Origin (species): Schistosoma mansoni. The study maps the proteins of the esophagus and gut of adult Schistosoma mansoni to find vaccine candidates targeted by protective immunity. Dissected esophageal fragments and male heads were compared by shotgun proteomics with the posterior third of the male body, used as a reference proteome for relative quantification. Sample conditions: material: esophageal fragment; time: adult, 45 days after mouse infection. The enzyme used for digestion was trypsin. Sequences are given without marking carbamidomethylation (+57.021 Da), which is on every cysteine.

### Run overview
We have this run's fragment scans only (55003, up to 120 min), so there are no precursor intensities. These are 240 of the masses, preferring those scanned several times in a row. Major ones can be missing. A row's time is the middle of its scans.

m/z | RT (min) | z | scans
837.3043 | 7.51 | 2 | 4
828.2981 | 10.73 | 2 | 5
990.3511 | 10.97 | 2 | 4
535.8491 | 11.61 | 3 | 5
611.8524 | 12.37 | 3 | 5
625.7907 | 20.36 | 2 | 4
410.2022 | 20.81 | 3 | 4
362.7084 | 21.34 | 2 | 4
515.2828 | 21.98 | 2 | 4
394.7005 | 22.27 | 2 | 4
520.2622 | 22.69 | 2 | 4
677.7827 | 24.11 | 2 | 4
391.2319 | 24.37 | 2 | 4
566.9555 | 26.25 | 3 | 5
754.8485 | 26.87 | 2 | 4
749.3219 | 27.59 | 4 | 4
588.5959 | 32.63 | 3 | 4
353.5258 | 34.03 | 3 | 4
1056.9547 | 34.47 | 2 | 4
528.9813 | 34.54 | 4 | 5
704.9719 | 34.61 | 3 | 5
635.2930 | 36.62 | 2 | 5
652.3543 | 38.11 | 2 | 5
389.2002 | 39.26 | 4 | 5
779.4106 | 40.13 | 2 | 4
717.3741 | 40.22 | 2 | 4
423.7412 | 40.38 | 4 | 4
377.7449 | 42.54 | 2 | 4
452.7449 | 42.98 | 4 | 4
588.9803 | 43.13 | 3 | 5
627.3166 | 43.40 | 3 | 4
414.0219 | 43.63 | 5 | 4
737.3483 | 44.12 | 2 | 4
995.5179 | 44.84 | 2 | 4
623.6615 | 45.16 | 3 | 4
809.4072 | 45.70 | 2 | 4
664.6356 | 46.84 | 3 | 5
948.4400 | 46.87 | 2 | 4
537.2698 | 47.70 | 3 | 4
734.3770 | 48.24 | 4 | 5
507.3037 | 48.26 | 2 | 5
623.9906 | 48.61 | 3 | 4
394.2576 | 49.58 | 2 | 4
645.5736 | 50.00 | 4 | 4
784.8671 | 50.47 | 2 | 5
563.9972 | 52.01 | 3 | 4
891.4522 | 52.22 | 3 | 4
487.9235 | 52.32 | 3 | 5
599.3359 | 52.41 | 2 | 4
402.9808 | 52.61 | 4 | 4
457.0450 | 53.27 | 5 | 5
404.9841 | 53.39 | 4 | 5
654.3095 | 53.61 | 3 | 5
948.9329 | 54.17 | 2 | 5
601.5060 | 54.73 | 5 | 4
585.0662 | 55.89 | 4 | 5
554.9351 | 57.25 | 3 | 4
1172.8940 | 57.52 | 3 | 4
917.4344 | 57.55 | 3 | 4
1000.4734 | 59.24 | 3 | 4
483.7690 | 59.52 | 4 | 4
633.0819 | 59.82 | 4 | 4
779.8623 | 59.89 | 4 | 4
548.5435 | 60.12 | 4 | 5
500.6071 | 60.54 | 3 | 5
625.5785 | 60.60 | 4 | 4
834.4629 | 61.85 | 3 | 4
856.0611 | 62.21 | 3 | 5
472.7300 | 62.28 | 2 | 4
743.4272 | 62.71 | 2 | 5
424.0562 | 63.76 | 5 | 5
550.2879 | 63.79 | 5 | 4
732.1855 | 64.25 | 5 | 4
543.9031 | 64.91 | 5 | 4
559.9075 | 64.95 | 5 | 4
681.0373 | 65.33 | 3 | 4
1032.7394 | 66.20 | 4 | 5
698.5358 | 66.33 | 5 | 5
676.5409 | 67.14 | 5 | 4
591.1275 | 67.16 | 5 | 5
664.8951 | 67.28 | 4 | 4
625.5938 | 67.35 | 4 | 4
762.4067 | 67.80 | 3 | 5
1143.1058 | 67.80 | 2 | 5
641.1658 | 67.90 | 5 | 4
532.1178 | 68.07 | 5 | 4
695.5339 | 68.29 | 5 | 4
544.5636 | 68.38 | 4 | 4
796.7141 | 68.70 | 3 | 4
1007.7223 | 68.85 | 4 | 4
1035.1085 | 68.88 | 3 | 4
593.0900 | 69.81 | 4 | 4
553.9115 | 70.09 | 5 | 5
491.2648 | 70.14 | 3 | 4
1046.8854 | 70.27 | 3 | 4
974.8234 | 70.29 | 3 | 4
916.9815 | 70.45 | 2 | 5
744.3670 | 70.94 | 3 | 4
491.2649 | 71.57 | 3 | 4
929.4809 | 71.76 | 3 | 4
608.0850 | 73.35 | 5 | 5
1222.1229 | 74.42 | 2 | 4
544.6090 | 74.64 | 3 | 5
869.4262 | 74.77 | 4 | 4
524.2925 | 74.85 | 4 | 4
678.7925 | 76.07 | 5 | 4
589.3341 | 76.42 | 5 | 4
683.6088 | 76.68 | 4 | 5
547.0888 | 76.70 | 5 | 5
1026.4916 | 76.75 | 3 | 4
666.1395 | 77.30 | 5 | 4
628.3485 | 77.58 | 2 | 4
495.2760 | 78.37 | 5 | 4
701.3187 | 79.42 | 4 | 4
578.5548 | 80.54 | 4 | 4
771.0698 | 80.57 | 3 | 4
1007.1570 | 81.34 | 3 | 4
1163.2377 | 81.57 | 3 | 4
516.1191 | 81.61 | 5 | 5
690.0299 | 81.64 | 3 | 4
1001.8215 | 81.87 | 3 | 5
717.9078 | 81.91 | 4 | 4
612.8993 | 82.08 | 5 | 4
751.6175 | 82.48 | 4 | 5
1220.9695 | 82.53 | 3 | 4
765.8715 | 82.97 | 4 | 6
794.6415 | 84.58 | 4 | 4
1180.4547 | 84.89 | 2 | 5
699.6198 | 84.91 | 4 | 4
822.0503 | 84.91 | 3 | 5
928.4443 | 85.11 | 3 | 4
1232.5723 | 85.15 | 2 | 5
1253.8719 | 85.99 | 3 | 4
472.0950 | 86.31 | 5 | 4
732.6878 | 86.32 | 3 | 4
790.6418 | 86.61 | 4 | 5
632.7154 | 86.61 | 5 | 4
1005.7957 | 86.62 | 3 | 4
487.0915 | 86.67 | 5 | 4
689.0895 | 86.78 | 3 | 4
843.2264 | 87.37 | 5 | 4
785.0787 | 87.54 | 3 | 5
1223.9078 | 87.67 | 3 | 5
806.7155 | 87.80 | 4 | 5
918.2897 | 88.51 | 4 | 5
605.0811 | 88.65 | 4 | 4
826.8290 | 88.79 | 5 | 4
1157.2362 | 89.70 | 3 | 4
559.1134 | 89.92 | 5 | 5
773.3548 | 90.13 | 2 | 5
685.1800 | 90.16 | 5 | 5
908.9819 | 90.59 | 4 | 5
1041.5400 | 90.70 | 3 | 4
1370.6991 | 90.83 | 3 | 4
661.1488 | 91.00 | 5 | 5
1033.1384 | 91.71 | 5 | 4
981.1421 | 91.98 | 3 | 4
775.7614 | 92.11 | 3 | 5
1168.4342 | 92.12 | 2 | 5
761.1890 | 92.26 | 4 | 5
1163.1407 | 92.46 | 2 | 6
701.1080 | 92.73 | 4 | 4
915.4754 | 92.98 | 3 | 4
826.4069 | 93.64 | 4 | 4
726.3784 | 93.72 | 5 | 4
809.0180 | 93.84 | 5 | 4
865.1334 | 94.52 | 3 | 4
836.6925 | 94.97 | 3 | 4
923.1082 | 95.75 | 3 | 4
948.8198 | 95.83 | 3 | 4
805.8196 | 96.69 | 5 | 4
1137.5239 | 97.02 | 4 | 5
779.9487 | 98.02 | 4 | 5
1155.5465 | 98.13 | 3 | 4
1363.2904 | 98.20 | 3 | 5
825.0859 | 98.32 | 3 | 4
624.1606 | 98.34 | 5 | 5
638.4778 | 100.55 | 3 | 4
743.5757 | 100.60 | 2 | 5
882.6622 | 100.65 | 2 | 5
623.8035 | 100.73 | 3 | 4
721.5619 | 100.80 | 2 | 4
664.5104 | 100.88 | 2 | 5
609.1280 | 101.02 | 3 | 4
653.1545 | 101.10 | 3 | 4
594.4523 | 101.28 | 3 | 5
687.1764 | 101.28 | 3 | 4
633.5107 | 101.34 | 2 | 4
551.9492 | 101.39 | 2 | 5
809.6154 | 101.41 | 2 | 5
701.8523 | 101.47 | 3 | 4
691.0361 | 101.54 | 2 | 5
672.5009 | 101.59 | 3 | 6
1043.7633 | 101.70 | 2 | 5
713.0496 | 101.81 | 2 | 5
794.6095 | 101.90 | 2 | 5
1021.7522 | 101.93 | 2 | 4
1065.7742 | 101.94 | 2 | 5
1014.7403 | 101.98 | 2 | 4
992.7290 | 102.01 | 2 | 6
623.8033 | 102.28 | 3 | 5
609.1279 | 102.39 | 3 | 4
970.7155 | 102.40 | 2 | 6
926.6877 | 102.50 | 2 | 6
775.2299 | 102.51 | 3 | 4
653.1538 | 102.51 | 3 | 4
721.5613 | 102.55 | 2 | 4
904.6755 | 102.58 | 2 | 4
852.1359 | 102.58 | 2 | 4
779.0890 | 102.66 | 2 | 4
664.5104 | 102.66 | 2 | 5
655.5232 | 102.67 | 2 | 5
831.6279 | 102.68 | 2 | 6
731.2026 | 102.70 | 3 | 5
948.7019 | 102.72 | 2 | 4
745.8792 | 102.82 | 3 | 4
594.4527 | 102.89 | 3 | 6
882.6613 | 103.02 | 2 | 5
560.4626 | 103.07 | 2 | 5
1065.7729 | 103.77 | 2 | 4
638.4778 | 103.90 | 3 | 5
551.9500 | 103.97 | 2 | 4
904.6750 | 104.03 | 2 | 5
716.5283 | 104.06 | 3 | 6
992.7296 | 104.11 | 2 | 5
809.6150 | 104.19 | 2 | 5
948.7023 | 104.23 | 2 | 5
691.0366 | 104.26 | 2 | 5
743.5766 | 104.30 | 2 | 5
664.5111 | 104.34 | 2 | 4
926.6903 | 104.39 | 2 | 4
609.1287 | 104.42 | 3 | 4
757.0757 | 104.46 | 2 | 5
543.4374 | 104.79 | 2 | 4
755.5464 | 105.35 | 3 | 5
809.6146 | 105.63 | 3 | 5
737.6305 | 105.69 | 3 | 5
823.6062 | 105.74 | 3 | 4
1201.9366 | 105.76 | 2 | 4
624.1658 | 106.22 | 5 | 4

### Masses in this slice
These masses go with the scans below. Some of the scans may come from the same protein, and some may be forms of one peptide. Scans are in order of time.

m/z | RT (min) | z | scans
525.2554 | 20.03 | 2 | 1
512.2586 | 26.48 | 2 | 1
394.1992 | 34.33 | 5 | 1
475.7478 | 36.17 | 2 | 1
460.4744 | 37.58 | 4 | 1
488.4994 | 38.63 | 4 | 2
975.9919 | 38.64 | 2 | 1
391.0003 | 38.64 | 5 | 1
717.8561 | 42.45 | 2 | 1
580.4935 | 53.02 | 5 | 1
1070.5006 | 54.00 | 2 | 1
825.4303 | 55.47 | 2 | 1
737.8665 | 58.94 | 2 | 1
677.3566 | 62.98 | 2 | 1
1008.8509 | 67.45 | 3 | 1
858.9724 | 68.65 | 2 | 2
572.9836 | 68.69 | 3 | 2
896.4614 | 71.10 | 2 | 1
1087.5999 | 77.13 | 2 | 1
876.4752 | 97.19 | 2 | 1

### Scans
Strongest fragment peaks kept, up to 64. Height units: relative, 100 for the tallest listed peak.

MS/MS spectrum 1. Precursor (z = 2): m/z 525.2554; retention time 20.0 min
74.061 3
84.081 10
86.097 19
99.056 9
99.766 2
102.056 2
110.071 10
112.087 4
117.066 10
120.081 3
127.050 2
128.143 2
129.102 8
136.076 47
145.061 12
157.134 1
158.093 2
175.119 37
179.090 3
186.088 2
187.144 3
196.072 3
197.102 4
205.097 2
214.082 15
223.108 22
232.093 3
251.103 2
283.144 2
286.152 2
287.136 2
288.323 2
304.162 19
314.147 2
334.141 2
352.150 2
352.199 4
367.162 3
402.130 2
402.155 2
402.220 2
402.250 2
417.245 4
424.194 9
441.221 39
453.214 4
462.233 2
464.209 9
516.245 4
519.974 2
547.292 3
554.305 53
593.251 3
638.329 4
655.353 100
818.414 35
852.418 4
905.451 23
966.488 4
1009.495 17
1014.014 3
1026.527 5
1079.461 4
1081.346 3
Fragment annotation: 74.061 [immonium T]; 86.097 [immonium L/I]; 102.056 [immonium E]; 110.071 [immonium H]; 112.087 [immonium R-NH3]; 117.066 [a2]; 127.050 [b2-H2O]; 136.076 [immonium Y]; 145.061 [b2]; 158.093 [y1-NH3]; 175.119 [y1]; 214.082 [b3-H2O]; 223.108 [internal-SY-CO]; 232.093 [b3]; 251.103 [internal-SY]; 286.152 [y2-H2O]; 287.136 [y2-NH3]; 304.162 [y2]; 334.141 [internal-SYT-H2O]; 352.150 [internal-SYT]; 352.199 [internal-TLH]; 424.194 [y3-NH3]; 441.221 [y3]; 516.245 [parent-H2O²⁺]; 554.305 [y4]; 638.329 [y5-NH3]; 655.353 [y5]; 818.414 [y6]; 905.451 [y7]
Best match: GSSYTLHER
Confidence: 0.99
Source protein: Putative malic enzyme (A0A3Q0KMA4)

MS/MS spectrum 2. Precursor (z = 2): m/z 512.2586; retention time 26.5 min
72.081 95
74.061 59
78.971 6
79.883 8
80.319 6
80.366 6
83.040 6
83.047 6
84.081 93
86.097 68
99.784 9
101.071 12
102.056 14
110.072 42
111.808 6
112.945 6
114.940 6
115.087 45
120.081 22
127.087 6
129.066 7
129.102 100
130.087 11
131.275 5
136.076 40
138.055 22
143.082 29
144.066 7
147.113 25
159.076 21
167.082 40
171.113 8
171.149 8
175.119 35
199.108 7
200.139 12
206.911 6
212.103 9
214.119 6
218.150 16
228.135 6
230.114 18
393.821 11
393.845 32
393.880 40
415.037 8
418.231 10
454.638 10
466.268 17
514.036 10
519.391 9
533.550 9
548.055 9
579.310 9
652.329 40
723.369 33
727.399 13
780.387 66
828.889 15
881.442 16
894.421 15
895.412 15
Fragment annotation: 74.061 [immonium T]; 84.081 [immonium K-NH3]; 115.087 [a2]; 120.081 [immonium F]; 129.102 [y1-H2O]; 130.087 [y1-NH3]; 143.082 [b2]; 147.113 [y1]; 200.139 [y2-H2O]; 212.103 [internal-ATG-H2O]; 218.150 [y2]; 230.114 [internal-ATG]; 466.268 [y4]; 652.329 [y6]; 723.369 [y7]; 780.387 [y8]; 881.442 [y9]
Best match: AATGAADFTAK
Confidence: 0.99
Source protein: Serine-threonine kinase receptor-associated protein (C4QMI1)

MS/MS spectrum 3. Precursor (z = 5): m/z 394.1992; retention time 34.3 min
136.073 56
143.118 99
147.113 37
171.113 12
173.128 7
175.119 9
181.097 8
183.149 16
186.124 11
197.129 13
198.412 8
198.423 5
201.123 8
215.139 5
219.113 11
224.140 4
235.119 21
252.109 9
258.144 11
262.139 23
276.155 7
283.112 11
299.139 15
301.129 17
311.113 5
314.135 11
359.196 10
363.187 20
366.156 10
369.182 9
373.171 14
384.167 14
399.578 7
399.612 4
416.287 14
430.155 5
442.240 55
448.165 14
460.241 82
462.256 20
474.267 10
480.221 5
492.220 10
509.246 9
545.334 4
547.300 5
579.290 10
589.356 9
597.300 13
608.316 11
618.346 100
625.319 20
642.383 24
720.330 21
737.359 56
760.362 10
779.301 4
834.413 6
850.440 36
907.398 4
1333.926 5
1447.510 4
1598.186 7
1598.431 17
Fragment annotation: 136.073 [immonium Y]; 147.113 [y1]; 258.144 [b2]; 262.139 [y2]; 314.135 [internal-PTD]; 363.187 [y3]; 369.182 [b6²⁺]; 448.165 [internal-M(ox)YH]; 460.241 [y4]; 480.221 [internal-EHNV]; 492.220 [b4-NH3]; 509.246 [b4]; 579.290 [y5-H2O]; 597.300 [y5]; 608.316 [b5]; 720.330 [b6-NH3]; 737.359 [b6]; 760.362 [y6]; 850.440 [b7]; 907.398 [y7]
Best match: KEHNVELPIM(ox)YHPTDK
Confidence: 0.99
Source protein: Glutathione S-transferase 3, mitochondrial (A0A5K4FCX1)

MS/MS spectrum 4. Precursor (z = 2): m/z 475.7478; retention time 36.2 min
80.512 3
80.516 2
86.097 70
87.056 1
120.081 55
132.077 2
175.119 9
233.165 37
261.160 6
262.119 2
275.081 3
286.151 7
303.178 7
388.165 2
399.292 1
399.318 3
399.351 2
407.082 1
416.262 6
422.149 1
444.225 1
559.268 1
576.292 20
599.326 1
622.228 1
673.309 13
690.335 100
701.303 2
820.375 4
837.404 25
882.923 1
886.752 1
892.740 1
Fragment annotation: 86.097 [immonium L/I]; 87.056 [immonium N]; 120.081 [immonium F]; 175.119 [y1]; 233.165 [a2]; 261.160 [b2]; 262.119 [internal-FN]; 275.081 [internal-NC]; 286.151 [y2-NH3]; 303.178 [y2]; 388.165 [internal-NCI]; 416.262 [y3]; 422.149 [internal-FNC]; 559.268 [y4-NH3]; 576.292 [y4]; 673.309 [y5-NH3]; 690.335 [y5]; 820.375 [y6-NH3]; 837.404 [y6]
Best match: LFNCIQR
Confidence: 0.99
Source protein: Glutathione S-transferase 3, mitochondrial (A0A5K4FCX1)

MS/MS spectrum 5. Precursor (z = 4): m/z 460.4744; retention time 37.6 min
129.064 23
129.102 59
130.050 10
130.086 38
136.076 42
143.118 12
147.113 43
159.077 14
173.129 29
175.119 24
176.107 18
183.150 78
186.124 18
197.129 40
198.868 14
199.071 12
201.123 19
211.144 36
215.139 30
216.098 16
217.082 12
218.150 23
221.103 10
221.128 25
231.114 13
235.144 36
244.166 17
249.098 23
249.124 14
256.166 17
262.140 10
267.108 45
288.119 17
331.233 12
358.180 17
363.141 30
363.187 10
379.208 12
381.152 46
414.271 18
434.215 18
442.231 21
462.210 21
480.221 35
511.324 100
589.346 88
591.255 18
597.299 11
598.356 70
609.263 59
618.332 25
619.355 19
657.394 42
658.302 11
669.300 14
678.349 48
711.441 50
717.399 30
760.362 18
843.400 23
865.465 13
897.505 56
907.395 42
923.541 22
Compared with scan 3, this peptide measures about 128.09 Da lighter. Shared peaks include that scan's y1, y2, y3, y5, y6 and y7. Shifted by that mass: that scan's b4 to 381.152 (b3 here), b5 to 480.221 (b4 here), b6 to 609.263 (b5 here).
Fragment annotation: 129.102 [y1-H2O]; 130.086 [y1-NH3]; 136.076 [immonium Y]; 147.113 [y1]; 249.098 [b2-H2O]; 262.140 [y2]; 267.108 [b2]; 358.180 [internal-PIM(ox)]; 363.141 [b3-H2O]; 363.187 [y3]; 381.152 [b3]; 442.231 [y4-H2O]; 462.210 [b4-H2O]; 480.221 [b4]; 591.255 [b5-H2O]; 597.299 [y5]; 609.263 [b5]; 658.302 [internal-PIM(ox)YH]; 760.362 [y6]; 843.400 [y7-CH4SO]; 907.395 [y7]
Best match: EHNVELPIM(ox)YHPTDK
Confidence: 0.99
Source protein: Glutathione S-transferase 3, mitochondrial (A0A5K4FCX1)

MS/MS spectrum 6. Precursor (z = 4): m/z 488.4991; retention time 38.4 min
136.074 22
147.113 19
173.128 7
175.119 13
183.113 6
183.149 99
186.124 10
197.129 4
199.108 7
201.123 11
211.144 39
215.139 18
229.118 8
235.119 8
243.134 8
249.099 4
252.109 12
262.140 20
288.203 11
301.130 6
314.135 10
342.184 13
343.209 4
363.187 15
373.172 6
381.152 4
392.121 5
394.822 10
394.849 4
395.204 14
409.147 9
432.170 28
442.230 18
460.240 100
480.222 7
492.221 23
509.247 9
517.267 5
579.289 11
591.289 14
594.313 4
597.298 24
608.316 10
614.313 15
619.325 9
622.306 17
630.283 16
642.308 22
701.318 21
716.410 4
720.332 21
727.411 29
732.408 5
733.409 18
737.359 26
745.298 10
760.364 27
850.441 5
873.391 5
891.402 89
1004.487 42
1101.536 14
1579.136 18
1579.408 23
Compared with scan 3, this peptide measures about 15.99 Da lighter. Shared peaks include that scan's b6, b7, y1, y2, y3, y4, y5 and y6. Moved by the same mass: scan 3's y7 to 891.402.
Fragment annotation: 136.074 [immonium Y]; 147.113 [y1]; 183.149 [internal-LP-CO]; 199.108 [internal-PT]; 201.123 [internal-VE-CO]; 211.144 [internal-LP]; 215.139 [internal-EL-CO]; 229.118 [internal-VE]; 235.119 [internal-HP]; 243.134 [internal-EL]; 252.109 [internal-HN]; 262.140 [y2]; 301.130 [internal-YH]; 314.135 [internal-PTD]; 342.184 [internal-PIM]; 363.187 [y3]; 381.152 [internal-EHN]; 395.204 [b3]; 432.170 [internal-MYH]; 442.230 [y4-H2O]; 460.240 [y4]; 480.222 [internal-EHNV]; 492.221 [b4-NH3]; 509.247 [b4]; 579.289 [y5-H2O]; 591.289 [b5-NH3]; 597.298 [y5]; 608.316 [b5]; 642.308 [internal-PIMYH]; 720.332 [b6-NH3]; 737.359 [b6]; 760.364 [y6]; 850.441 [b7]; 873.391 [y7-H2O]; 891.402 [y7]; 1004.487 [y8]; 1101.536 [y9]
Best match: KEHNVELPIMYHPTDK
Confidence: 0.99
Source protein: Glutathione S-transferase 3, mitochondrial (A0A5K4FCX1)

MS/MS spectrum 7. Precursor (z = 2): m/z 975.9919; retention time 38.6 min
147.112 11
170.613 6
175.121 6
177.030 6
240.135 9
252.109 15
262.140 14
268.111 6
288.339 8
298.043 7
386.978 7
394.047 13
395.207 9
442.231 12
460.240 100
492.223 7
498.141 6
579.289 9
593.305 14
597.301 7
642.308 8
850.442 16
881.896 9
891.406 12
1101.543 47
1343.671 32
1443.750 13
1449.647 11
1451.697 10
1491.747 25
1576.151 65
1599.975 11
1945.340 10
The same neutral mass as scan 6, in a different charge state and at about the same time. Shared peaks include scan 6's b3, b7, y1, y2, y4, y5, y7 and y9.
Fragment annotation: 147.112 [y1]; 240.135 [b2-H2O]; 252.109 [internal-HN]; 262.140 [y2]; 395.207 [b3]; 442.231 [y4-H2O]; 460.240 [y4]; 492.223 [b4-NH3]; 579.289 [y5-H2O]; 597.301 [y5]; 642.308 [internal-PIMYH]; 850.442 [b7]; 891.406 [y7]; 1101.543 [y9]; 1343.671 [y11]; 1491.747 [b12]
Best match: KEHNVELPIMYHPTDK
Confidence: 0.99
Source protein: Glutathione S-transferase 3, mitochondrial (A0A5K4FCX1)

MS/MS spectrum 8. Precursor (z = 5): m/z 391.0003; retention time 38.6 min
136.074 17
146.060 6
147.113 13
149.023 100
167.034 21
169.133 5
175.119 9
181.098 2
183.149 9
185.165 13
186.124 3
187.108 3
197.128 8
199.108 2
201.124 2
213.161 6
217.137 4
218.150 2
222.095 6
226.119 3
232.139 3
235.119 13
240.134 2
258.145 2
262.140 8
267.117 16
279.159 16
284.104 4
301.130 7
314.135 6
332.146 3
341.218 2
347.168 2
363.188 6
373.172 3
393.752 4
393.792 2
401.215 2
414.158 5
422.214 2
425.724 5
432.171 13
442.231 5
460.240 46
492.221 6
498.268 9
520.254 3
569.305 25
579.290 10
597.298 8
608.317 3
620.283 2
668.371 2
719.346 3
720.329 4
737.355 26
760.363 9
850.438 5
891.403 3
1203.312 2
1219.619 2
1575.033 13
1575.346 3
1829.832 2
The same neutral mass as scan 6, at another charge and at about the same time. Recurring here: that scan's b7, y1, y2, y3, y4, y5, y6 and y7.
Fragment annotation: 136.074 [immonium Y]; 147.113 [y1]; 240.134 [b2-H2O]; 258.145 [b2]; 262.140 [y2]; 314.135 [internal-PTD]; 363.188 [y3]; 425.724 [b7²⁺]; 432.171 [internal-MYH]; 442.231 [y4-H2O]; 460.240 [y4]; 492.221 [b4-NH3]; 579.290 [y5-H2O]; 597.298 [y5]; 608.317 [b5]; 719.346 [b6-H2O]; 720.329 [b6-NH3]; 737.355 [b6]; 760.363 [y6]; 850.438 [b7]; 891.403 [y7]
Best match: KEHNVELPIMYHPTDK
Confidence: 0.99
Source protein: Glutathione S-transferase 3, mitochondrial (A0A5K4FCX1)

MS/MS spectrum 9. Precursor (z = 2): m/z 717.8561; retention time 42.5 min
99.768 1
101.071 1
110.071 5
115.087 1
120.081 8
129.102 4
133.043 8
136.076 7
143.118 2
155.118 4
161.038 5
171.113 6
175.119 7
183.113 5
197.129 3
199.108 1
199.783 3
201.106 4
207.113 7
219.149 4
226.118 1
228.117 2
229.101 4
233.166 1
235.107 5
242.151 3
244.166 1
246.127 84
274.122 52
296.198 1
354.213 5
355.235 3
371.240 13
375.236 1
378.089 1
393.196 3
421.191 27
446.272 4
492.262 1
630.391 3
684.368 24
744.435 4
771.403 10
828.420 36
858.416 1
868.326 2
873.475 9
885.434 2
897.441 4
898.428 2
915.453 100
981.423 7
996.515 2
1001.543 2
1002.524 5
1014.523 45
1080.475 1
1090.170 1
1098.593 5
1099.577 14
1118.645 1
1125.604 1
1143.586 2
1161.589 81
Fragment annotation: 120.081 [immonium F]; 133.043 [a1]; 175.119 [y1]; 197.129 [internal-PV]; 246.127 [a2]; 274.122 [b2]; 354.213 [y3-NH3]; 371.240 [y3]; 393.196 [a3]; 421.191 [b3]; 684.368 [y6]; 771.403 [y7]; 828.420 [y8]; 897.441 [y9-H2O]; 898.428 [y9-NH3]; 915.453 [y9]; 996.515 [y10-H2O]; 1014.523 [y10]; 1143.586 [y11-H2O]; 1161.589 [y11]
Best match: CIFVSGSPSEPVR
Confidence: 0.99
Source protein: Putative malic enzyme (A0A3Q0KMA4)

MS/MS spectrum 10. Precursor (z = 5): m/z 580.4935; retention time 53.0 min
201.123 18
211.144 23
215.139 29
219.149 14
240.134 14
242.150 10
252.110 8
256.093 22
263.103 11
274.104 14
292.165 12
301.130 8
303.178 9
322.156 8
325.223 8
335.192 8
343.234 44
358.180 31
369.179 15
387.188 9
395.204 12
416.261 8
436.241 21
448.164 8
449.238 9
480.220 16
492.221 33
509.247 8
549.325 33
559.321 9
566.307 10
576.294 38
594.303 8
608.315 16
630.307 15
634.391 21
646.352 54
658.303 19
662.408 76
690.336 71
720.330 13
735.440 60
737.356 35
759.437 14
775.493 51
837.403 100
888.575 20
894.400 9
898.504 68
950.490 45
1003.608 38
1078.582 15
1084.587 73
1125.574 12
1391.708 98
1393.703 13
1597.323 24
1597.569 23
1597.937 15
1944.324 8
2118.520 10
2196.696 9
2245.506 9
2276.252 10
Relative to scan 3, this peptide measures about 931.47 Da heavier. Recurring here: that scan's b4, b5, b6 and b6²⁺. Shifted by that mass: scan 3's y1 to 1078.582 (y8 here), y4 to 1391.708 (y11 here).
Fragment annotation: 240.134 [b2-H2O]; 303.178 [y2]; 358.180 [internal-PIM(ox)]; 369.179 [b6²⁺]; 395.204 [b3]; 416.261 [y3]; 448.164 [internal-M(ox)YH]; 480.220 [internal-EHNV]; 492.221 [b4-NH3]; 509.247 [b4]; 576.294 [y4]; 608.315 [b5]; 658.303 [internal-PIM(ox)YH]; 690.336 [y5]; 720.330 [b6-NH3]; 737.356 [b6]; 837.403 [y6]; 950.490 [y7]; 1078.582 [y8]; 1391.708 [y11]
Best match: KEHNVELPIM(ox)YHPTDKLFNCIQR
Confidence: 0.99
Source protein: Glutathione S-transferase 3, mitochondrial (A0A5K4FCX1)

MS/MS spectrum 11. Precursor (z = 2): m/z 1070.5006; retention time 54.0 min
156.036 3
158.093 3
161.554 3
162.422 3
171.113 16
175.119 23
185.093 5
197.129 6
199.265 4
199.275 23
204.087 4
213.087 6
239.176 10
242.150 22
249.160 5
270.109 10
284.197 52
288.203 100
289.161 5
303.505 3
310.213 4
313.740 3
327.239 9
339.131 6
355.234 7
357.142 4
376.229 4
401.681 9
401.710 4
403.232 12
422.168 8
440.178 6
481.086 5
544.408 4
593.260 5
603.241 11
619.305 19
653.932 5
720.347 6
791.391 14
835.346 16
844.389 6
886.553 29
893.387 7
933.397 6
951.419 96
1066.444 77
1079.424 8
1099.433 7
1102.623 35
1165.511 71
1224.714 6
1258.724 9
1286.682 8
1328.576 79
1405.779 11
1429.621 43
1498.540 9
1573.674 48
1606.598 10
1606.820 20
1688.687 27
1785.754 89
Fragment annotation: 158.093 [y1-NH3]; 171.113 [b2]; 175.119 [y1]; 185.093 [internal-PD-CO]; 213.087 [internal-PD]; 242.150 [internal-GLA]; 270.109 [internal-PDG]; 284.197 [b3]; 288.203 [y2]; 327.239 [a4]; 355.234 [b4]; 357.142 [internal-PDGS]; 403.232 [y3]; 619.305 [y5]; 720.347 [y6]; 791.391 [y7]; 893.387 [y16²⁺]; 933.397 [y8-H2O]; 951.419 [y8]; 1066.444 [y9]; 1165.511 [y10]; 1328.576 [y11]; 1429.621 [y12]; 1573.674 [y14]; 1688.687 [y15]; 1785.754 [y16]
Best match: LGLAPDGSTYVDCATSEDIR
Confidence: 0.99
Source protein: Putative myotrophin (A0A3Q0KHR8)

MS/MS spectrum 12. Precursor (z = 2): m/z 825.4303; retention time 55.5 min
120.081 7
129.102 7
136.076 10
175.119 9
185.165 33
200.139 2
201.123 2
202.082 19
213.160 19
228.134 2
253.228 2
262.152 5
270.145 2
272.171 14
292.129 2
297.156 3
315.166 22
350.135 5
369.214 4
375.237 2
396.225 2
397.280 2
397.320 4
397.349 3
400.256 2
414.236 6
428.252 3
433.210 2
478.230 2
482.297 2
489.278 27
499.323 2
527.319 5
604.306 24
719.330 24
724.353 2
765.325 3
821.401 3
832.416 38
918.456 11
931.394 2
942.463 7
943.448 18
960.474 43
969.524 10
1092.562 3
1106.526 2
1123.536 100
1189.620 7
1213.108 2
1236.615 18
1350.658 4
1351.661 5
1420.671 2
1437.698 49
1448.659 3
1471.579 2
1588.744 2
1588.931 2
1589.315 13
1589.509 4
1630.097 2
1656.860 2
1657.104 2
Fragment annotation: 136.076 [immonium Y]; 175.119 [y1]; 185.165 [a2]; 200.139 [internal-NL-CO]; 201.123 [internal-IS]; 202.082 [internal-SN]; 213.160 [b2]; 228.134 [internal-NL]; 262.152 [y2]; 292.129 [internal-YQ]; 297.156 [internal-ISN-H2O]; 315.166 [internal-ISN]; 375.237 [y3]; 396.225 [b4-H2O]; 414.236 [b4]; 428.252 [internal-ISNL]; 478.230 [internal-SNLY]; 489.278 [y4]; 499.323 [a5]; 527.319 [b5]; 604.306 [y5]; 719.330 [y6]; 832.416 [y7]; 942.463 [y8-H2O]; 943.448 [y8-NH3]; 960.474 [y8]; 1123.536 [y9]; 1236.615 [y10]; 1350.658 [y11]; 1351.661 [y11+i]; 1420.671 [y12-NH3]; 1437.698 [y12]
Best match: VISNLYQLDDNLSR
Confidence: 0.99
Source protein: Putative malic enzyme (A0A3Q0KMA4)

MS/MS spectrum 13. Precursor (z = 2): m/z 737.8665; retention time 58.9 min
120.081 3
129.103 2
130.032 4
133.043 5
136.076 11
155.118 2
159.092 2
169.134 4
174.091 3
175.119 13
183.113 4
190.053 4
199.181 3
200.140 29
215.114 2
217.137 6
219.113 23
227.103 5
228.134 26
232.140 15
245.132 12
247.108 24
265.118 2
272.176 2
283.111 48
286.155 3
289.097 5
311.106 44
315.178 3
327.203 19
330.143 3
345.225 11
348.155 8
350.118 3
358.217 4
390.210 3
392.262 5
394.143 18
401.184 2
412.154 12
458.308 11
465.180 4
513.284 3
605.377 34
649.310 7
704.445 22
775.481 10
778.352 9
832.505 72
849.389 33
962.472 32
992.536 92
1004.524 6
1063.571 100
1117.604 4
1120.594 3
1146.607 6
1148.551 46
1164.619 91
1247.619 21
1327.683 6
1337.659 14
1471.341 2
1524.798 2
Fragment annotation: 120.081 [immonium F]; 133.043 [immonium C(cam)]; 136.076 [immonium Y]; 175.119 [y1]; 215.114 [y2-NH3]; 228.134 [internal-GAV]; 232.140 [y2]; 247.108 [b2-CH4SO]; 265.118 [internal-YT]; 283.111 [a2]; 289.097 [internal-ACG]; 311.106 [b2]; 345.225 [y3]; 348.155 [b3-CH4SO]; 394.143 [b3-H2O]; 412.154 [b3]; 458.308 [y4]; 465.180 [b4-H2O]; 605.377 [y5]; 704.445 [y6]; 775.481 [y7]; 832.505 [y8]; 992.536 [y9]; 1063.571 [y10]; 1146.607 [y11-H2O]; 1164.619 [y11]; 1327.683 [y12]
Best match: M(ox)YTACGAVFLLGR
Confidence: 0.99
Source protein: Glutathione S-transferase 3, mitochondrial (A0A5K4FCX1)

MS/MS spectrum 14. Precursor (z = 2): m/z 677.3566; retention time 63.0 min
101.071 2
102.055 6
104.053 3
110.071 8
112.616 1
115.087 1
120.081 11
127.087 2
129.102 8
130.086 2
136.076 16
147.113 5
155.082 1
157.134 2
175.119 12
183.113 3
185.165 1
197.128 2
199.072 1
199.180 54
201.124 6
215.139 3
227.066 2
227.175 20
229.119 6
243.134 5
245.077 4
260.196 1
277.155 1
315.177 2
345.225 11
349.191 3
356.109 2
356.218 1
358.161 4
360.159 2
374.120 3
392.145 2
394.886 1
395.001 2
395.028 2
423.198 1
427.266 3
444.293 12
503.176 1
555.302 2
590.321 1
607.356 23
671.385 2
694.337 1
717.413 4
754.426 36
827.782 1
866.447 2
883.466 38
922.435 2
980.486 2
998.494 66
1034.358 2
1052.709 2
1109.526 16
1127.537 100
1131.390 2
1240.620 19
Fragment annotation: 102.055 [immonium E]; 120.081 [immonium F]; 136.076 [immonium Y]; 175.119 [y1]; 199.180 [a2]; 215.139 [internal-LE-CO]; 227.066 [internal-ED-H2O]; 227.175 [b2]; 243.134 [internal-LE]; 245.077 [internal-ED]; 345.225 [y3]; 356.109 [internal-EDE-H2O]; 356.218 [b3]; 358.161 [internal-LED]; 374.120 [internal-EDE]; 392.145 [internal-DEF]; 427.266 [y4-NH3]; 444.293 [y4]; 607.356 [y5]; 754.426 [y6]; 866.447 [y7-NH3]; 883.466 [y7]; 980.486 [y8-H2O]; 998.494 [y8]; 1109.526 [y9-H2O]; 1127.537 [y9]; 1240.620 [y10]
Best match: LLEDEFYVGLR
Confidence: 0.99
Source protein: Putative malic enzyme (A0A3Q0KMA4)

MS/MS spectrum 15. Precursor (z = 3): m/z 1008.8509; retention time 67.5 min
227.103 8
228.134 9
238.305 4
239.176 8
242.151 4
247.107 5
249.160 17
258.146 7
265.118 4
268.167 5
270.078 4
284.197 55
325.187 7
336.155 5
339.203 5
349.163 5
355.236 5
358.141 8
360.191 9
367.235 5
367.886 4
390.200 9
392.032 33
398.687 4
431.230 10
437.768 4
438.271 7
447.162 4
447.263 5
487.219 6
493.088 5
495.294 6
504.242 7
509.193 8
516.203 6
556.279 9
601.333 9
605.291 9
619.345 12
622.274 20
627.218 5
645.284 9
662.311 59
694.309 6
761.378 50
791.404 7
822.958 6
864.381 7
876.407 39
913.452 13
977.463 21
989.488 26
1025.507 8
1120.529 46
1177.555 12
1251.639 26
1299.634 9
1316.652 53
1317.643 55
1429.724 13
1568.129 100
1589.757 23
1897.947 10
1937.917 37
Fragment annotation: 228.134 [internal-LGG]; 242.151 [internal-LQ]; 247.107 [internal-YT-H2O]; 258.146 [y2-H2O]; 265.118 [internal-YT]; 284.197 [b3]; 336.155 [internal-YTA]; 339.203 [internal-LQP]; 349.163 [internal-PNH]; 390.200 [y3]; 447.263 [b4]; 487.219 [y4-NH3]; 504.242 [y4]; 509.193 [internal-PNHC]; 556.279 [internal-PVMLD]; 601.333 [b6-H2O]; 605.291 [y5]; 619.345 [b6]; 622.274 [internal-PNHCL]; 645.284 [y6-NH3]; 662.311 [y6]; 761.378 [y7]; 876.407 [y8]; 989.488 [y9]; 1120.529 [y10]; 1299.634 [y12-NH3]; 1316.652 [y12]; 1429.724 [y13]; 1589.757 [y14]; 1937.917 [y17]
Best match: AVLYTALGGLQPNHCLPVMLDVGTNNEK
Confidence: 0.99
Source protein: Putative malic enzyme (A0A3Q0KMA4)

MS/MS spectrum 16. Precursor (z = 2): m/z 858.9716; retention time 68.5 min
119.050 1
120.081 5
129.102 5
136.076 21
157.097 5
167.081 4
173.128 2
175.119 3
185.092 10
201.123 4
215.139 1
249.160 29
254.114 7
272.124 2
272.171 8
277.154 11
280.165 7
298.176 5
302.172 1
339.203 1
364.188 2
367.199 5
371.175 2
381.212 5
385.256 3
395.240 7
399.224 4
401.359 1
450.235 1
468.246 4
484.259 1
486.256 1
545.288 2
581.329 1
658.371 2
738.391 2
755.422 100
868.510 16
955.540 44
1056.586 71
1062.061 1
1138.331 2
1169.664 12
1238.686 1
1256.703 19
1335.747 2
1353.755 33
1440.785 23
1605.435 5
Fragment annotation: 136.076 [immonium Y]; 157.097 [internal-SP-CO]; 167.081 [internal-SP-H2O]; 173.128 [internal-IS-CO]; 175.119 [y1]; 185.092 [internal-SP]; 201.123 [internal-IS]; 215.139 [internal-LT]; 249.160 [a2]; 254.114 [internal-SPS-H2O]; 272.124 [internal-SPS]; 272.171 [y2]; 277.154 [b2]; 280.165 [internal-ISP-H2O]; 298.176 [internal-ISP]; 302.172 [internal-SLT]; 364.188 [b3]; 371.175 [internal-PLC]; 385.256 [y3]; 399.224 [internal-PSLT]; 484.259 [internal-LPLC]; 486.256 [internal-PSLTS]; 545.288 [y4]; 658.371 [y5]; 738.391 [y6-NH3]; 755.422 [y6]; 868.510 [y7]; 955.540 [y8]; 1056.586 [y9]; 1169.664 [y10]; 1238.686 [y11-H2O]; 1256.703 [y11]; 1335.747 [y12-H2O]; 1353.755 [y12]; 1440.785 [y13]
Best match: YISPSLTSLPLCLPR
Confidence: 0.99
Source protein: Glutathione S-transferase 3, mitochondrial (A0A5K4FCX1)

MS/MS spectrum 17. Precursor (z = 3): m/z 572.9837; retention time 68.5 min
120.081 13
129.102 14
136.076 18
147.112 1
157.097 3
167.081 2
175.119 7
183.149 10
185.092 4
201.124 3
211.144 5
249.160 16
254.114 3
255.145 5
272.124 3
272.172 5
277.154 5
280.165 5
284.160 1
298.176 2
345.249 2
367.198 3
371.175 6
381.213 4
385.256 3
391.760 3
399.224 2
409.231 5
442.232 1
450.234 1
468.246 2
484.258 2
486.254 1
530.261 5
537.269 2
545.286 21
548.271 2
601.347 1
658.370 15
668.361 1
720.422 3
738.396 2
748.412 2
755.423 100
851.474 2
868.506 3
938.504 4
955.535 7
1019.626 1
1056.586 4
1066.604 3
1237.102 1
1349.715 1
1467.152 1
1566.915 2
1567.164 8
The same neutral mass as scan 16, in a different charge state and at about the same time. Recurring here: that scan's y2, y3, y4, y5, y6, y7, y8 and y9.
Fragment annotation: 136.076 [immonium Y]; 157.097 [internal-SP-CO]; 167.081 [internal-SP-H2O]; 175.119 [y1]; 183.149 [internal-LP-CO]; 185.092 [internal-SP]; 201.124 [internal-IS]; 211.144 [internal-LP]; 249.160 [a2]; 254.114 [internal-SPS-H2O]; 255.145 [y2-NH3]; 272.124 [internal-SPS]; 272.172 [y2]; 277.154 [b2]; 280.165 [internal-ISP-H2O]; 298.176 [internal-ISP]; 371.175 [internal-PLC]; 385.256 [y3]; 399.224 [internal-PSLT]; 484.258 [internal-LPLC]; 486.254 [internal-PSLTS]; 530.261 [b5-H2O]; 545.286 [y4]; 548.271 [b5]; 658.370 [y5]; 738.396 [y6-NH3]; 755.423 [y6]; 851.474 [y7-NH3]; 868.506 [y7]; 938.504 [y8-NH3]; 955.535 [y8]; 1056.586 [y9]
Best match: YISPSLTSLPLCLPR
Confidence: 0.99
Source protein: Glutathione S-transferase 3, mitochondrial (A0A5K4FCX1)

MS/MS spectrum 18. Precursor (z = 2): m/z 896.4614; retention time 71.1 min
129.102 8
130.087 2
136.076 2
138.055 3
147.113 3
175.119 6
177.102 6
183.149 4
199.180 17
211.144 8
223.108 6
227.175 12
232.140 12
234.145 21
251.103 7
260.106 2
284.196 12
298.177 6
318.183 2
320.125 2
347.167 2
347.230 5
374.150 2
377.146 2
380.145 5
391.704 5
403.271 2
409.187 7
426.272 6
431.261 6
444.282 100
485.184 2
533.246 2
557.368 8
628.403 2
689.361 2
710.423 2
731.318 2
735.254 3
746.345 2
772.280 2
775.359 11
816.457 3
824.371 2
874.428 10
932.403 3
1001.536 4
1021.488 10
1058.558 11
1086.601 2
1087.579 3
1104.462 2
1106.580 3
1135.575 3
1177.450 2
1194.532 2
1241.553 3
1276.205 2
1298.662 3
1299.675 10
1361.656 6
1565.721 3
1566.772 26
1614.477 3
Fragment annotation: 129.102 [y1-H2O]; 130.087 [y1-NH3]; 147.113 [y1]; 183.149 [internal-IP-CO]; 199.180 [a2]; 211.144 [internal-IP]; 227.175 [b2]; 234.145 [y2]; 260.106 [internal-MGA]; 284.196 [b3]; 298.177 [internal-PLS]; 318.183 [internal-LGF]; 320.125 [internal-FGD]; 347.230 [y3]; 374.150 [internal-MGAN]; 377.146 [internal-GFGD]; 403.271 [a4]; 426.272 [y4-H2O]; 431.261 [b4]; 444.282 [y4]; 557.368 [y5]; 628.403 [y6]; 746.345 [y15-NH3²⁺]; 816.457 [y8]; 1001.536 [y10]; 1058.558 [y11]; 1361.656 [y14]; 1565.721 [y16]
Best match: ILGFGDMGANGMAIPLSK
Confidence: 0.99
Source protein: Putative malic enzyme (A0A3Q0KMA4)

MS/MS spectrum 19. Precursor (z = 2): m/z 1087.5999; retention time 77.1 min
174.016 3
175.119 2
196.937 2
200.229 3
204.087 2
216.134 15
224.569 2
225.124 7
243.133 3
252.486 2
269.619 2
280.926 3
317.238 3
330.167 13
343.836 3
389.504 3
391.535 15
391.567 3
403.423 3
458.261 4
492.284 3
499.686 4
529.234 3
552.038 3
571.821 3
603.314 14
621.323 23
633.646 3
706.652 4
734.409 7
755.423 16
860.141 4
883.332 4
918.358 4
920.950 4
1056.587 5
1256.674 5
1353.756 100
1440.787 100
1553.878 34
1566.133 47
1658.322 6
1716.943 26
Compared with scan 17, this peptide measures about 457.26 Da heavier. Shared peaks include scan 17's y1, y6 and y9. Shifted by that mass: that scan's b2 to 734.409 (b6 here).
Fragment annotation: 175.119 [y1]; 216.134 [internal-SK]; 225.124 [b2-H2O]; 243.133 [b2]; 330.167 [b3]; 458.261 [b4]; 492.284 [internal-LSKY]; 603.314 [b5-H2O]; 621.323 [b5]; 734.409 [b6]; 755.423 [y6]; 1056.587 [y9]; 1353.756 [y12]; 1440.787 [y13]; 1553.878 [y14]; 1716.943 [y15]
Best match: (ac)-SLSKYISPSLTSLPLCLPR
Confidence: 0.99
Source protein: Glutathione S-transferase 3, mitochondrial (A0A5K4FCX1)

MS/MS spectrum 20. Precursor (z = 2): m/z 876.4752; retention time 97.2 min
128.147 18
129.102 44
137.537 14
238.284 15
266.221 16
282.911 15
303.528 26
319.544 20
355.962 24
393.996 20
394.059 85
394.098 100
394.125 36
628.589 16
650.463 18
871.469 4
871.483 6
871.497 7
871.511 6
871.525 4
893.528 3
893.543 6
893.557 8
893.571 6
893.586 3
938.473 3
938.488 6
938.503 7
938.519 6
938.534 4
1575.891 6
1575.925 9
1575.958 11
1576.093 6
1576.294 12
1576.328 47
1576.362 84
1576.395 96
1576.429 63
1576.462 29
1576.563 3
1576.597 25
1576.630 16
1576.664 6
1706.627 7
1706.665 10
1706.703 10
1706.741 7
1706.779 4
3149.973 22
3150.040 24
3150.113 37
Fragment annotation: nothing assigned
Best match: no confident match

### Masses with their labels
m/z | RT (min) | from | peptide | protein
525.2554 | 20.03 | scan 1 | GSSYTLHER | Putative malic enzyme (A0A3Q0KMA4)
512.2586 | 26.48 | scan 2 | AATGAADFTAK | Serine-threonine kinase receptor-associated protein (C4QMI1)
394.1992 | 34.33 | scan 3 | KEHNVELPIM(ox)YHPTDK | Glutathione S-transferase 3, mitochondrial (A0A5K4FCX1)
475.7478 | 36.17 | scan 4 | LFNCIQR | Glutathione S-transferase 3, mitochondrial (A0A5K4FCX1)
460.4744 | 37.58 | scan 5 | EHNVELPIM(ox)YHPTDK | Glutathione S-transferase 3, mitochondrial (A0A5K4FCX1)
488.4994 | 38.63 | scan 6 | KEHNVELPIMYHPTDK | Glutathione S-transferase 3, mitochondrial (A0A5K4FCX1)
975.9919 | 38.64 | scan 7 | KEHNVELPIMYHPTDK | Glutathione S-transferase 3, mitochondrial (A0A5K4FCX1)
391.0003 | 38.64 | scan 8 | KEHNVELPIMYHPTDK | Glutathione S-transferase 3, mitochondrial (A0A5K4FCX1)
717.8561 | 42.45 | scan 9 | CIFVSGSPSEPVR | Putative malic enzyme (A0A3Q0KMA4)
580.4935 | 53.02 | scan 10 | KEHNVELPIM(ox)YHPTDKLFNCIQR | Glutathione S-transferase 3, mitochondrial (A0A5K4FCX1)
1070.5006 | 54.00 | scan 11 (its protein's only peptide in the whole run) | LGLAPDGSTYVDCATSEDIR | Putative myotrophin (A0A3Q0KHR8) (rests on one peptide)
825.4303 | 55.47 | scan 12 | VISNLYQLDDNLSR | Putative malic enzyme (A0A3Q0KMA4)
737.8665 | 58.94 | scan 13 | M(ox)YTACGAVFLLGR | Glutathione S-transferase 3, mitochondrial (A0A5K4FCX1)
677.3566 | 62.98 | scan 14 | LLEDEFYVGLR | Putative malic enzyme (A0A3Q0KMA4)
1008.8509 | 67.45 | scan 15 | AVLYTALGGLQPNHCLPVMLDVGTNNEK | Putative malic enzyme (A0A3Q0KMA4)
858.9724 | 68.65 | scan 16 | YISPSLTSLPLCLPR | Glutathione S-transferase 3, mitochondrial (A0A5K4FCX1)
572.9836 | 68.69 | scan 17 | YISPSLTSLPLCLPR | Glutathione S-transferase 3, mitochondrial (A0A5K4FCX1)
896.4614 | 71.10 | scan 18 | ILGFGDMGANGMAIPLSK | Putative malic enzyme (A0A3Q0KMA4)
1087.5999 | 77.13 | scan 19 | (ac)-SLSKYISPSLTSLPLCLPR | Glutathione S-transferase 3, mitochondrial (A0A5K4FCX1)
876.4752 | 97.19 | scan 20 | unlabelled | -

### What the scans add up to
- Scans 1, 9, 12, 14, 15 and 18: 6 peptides of Putative malic enzyme (A0A3Q0KMA4). These scans cover residues 32-40, 63-76, 161-217 and 433-445 of its 564 residues.
- Scans 3, 4, 5, 6, 7, 8, 10, 13, 16, 17 and 19: 7 peptides of Glutathione S-transferase 3, mitochondrial (A0A5K4FCX1). These scans cover residues 2-20, 48-70 and 96-108 of its 161 residues.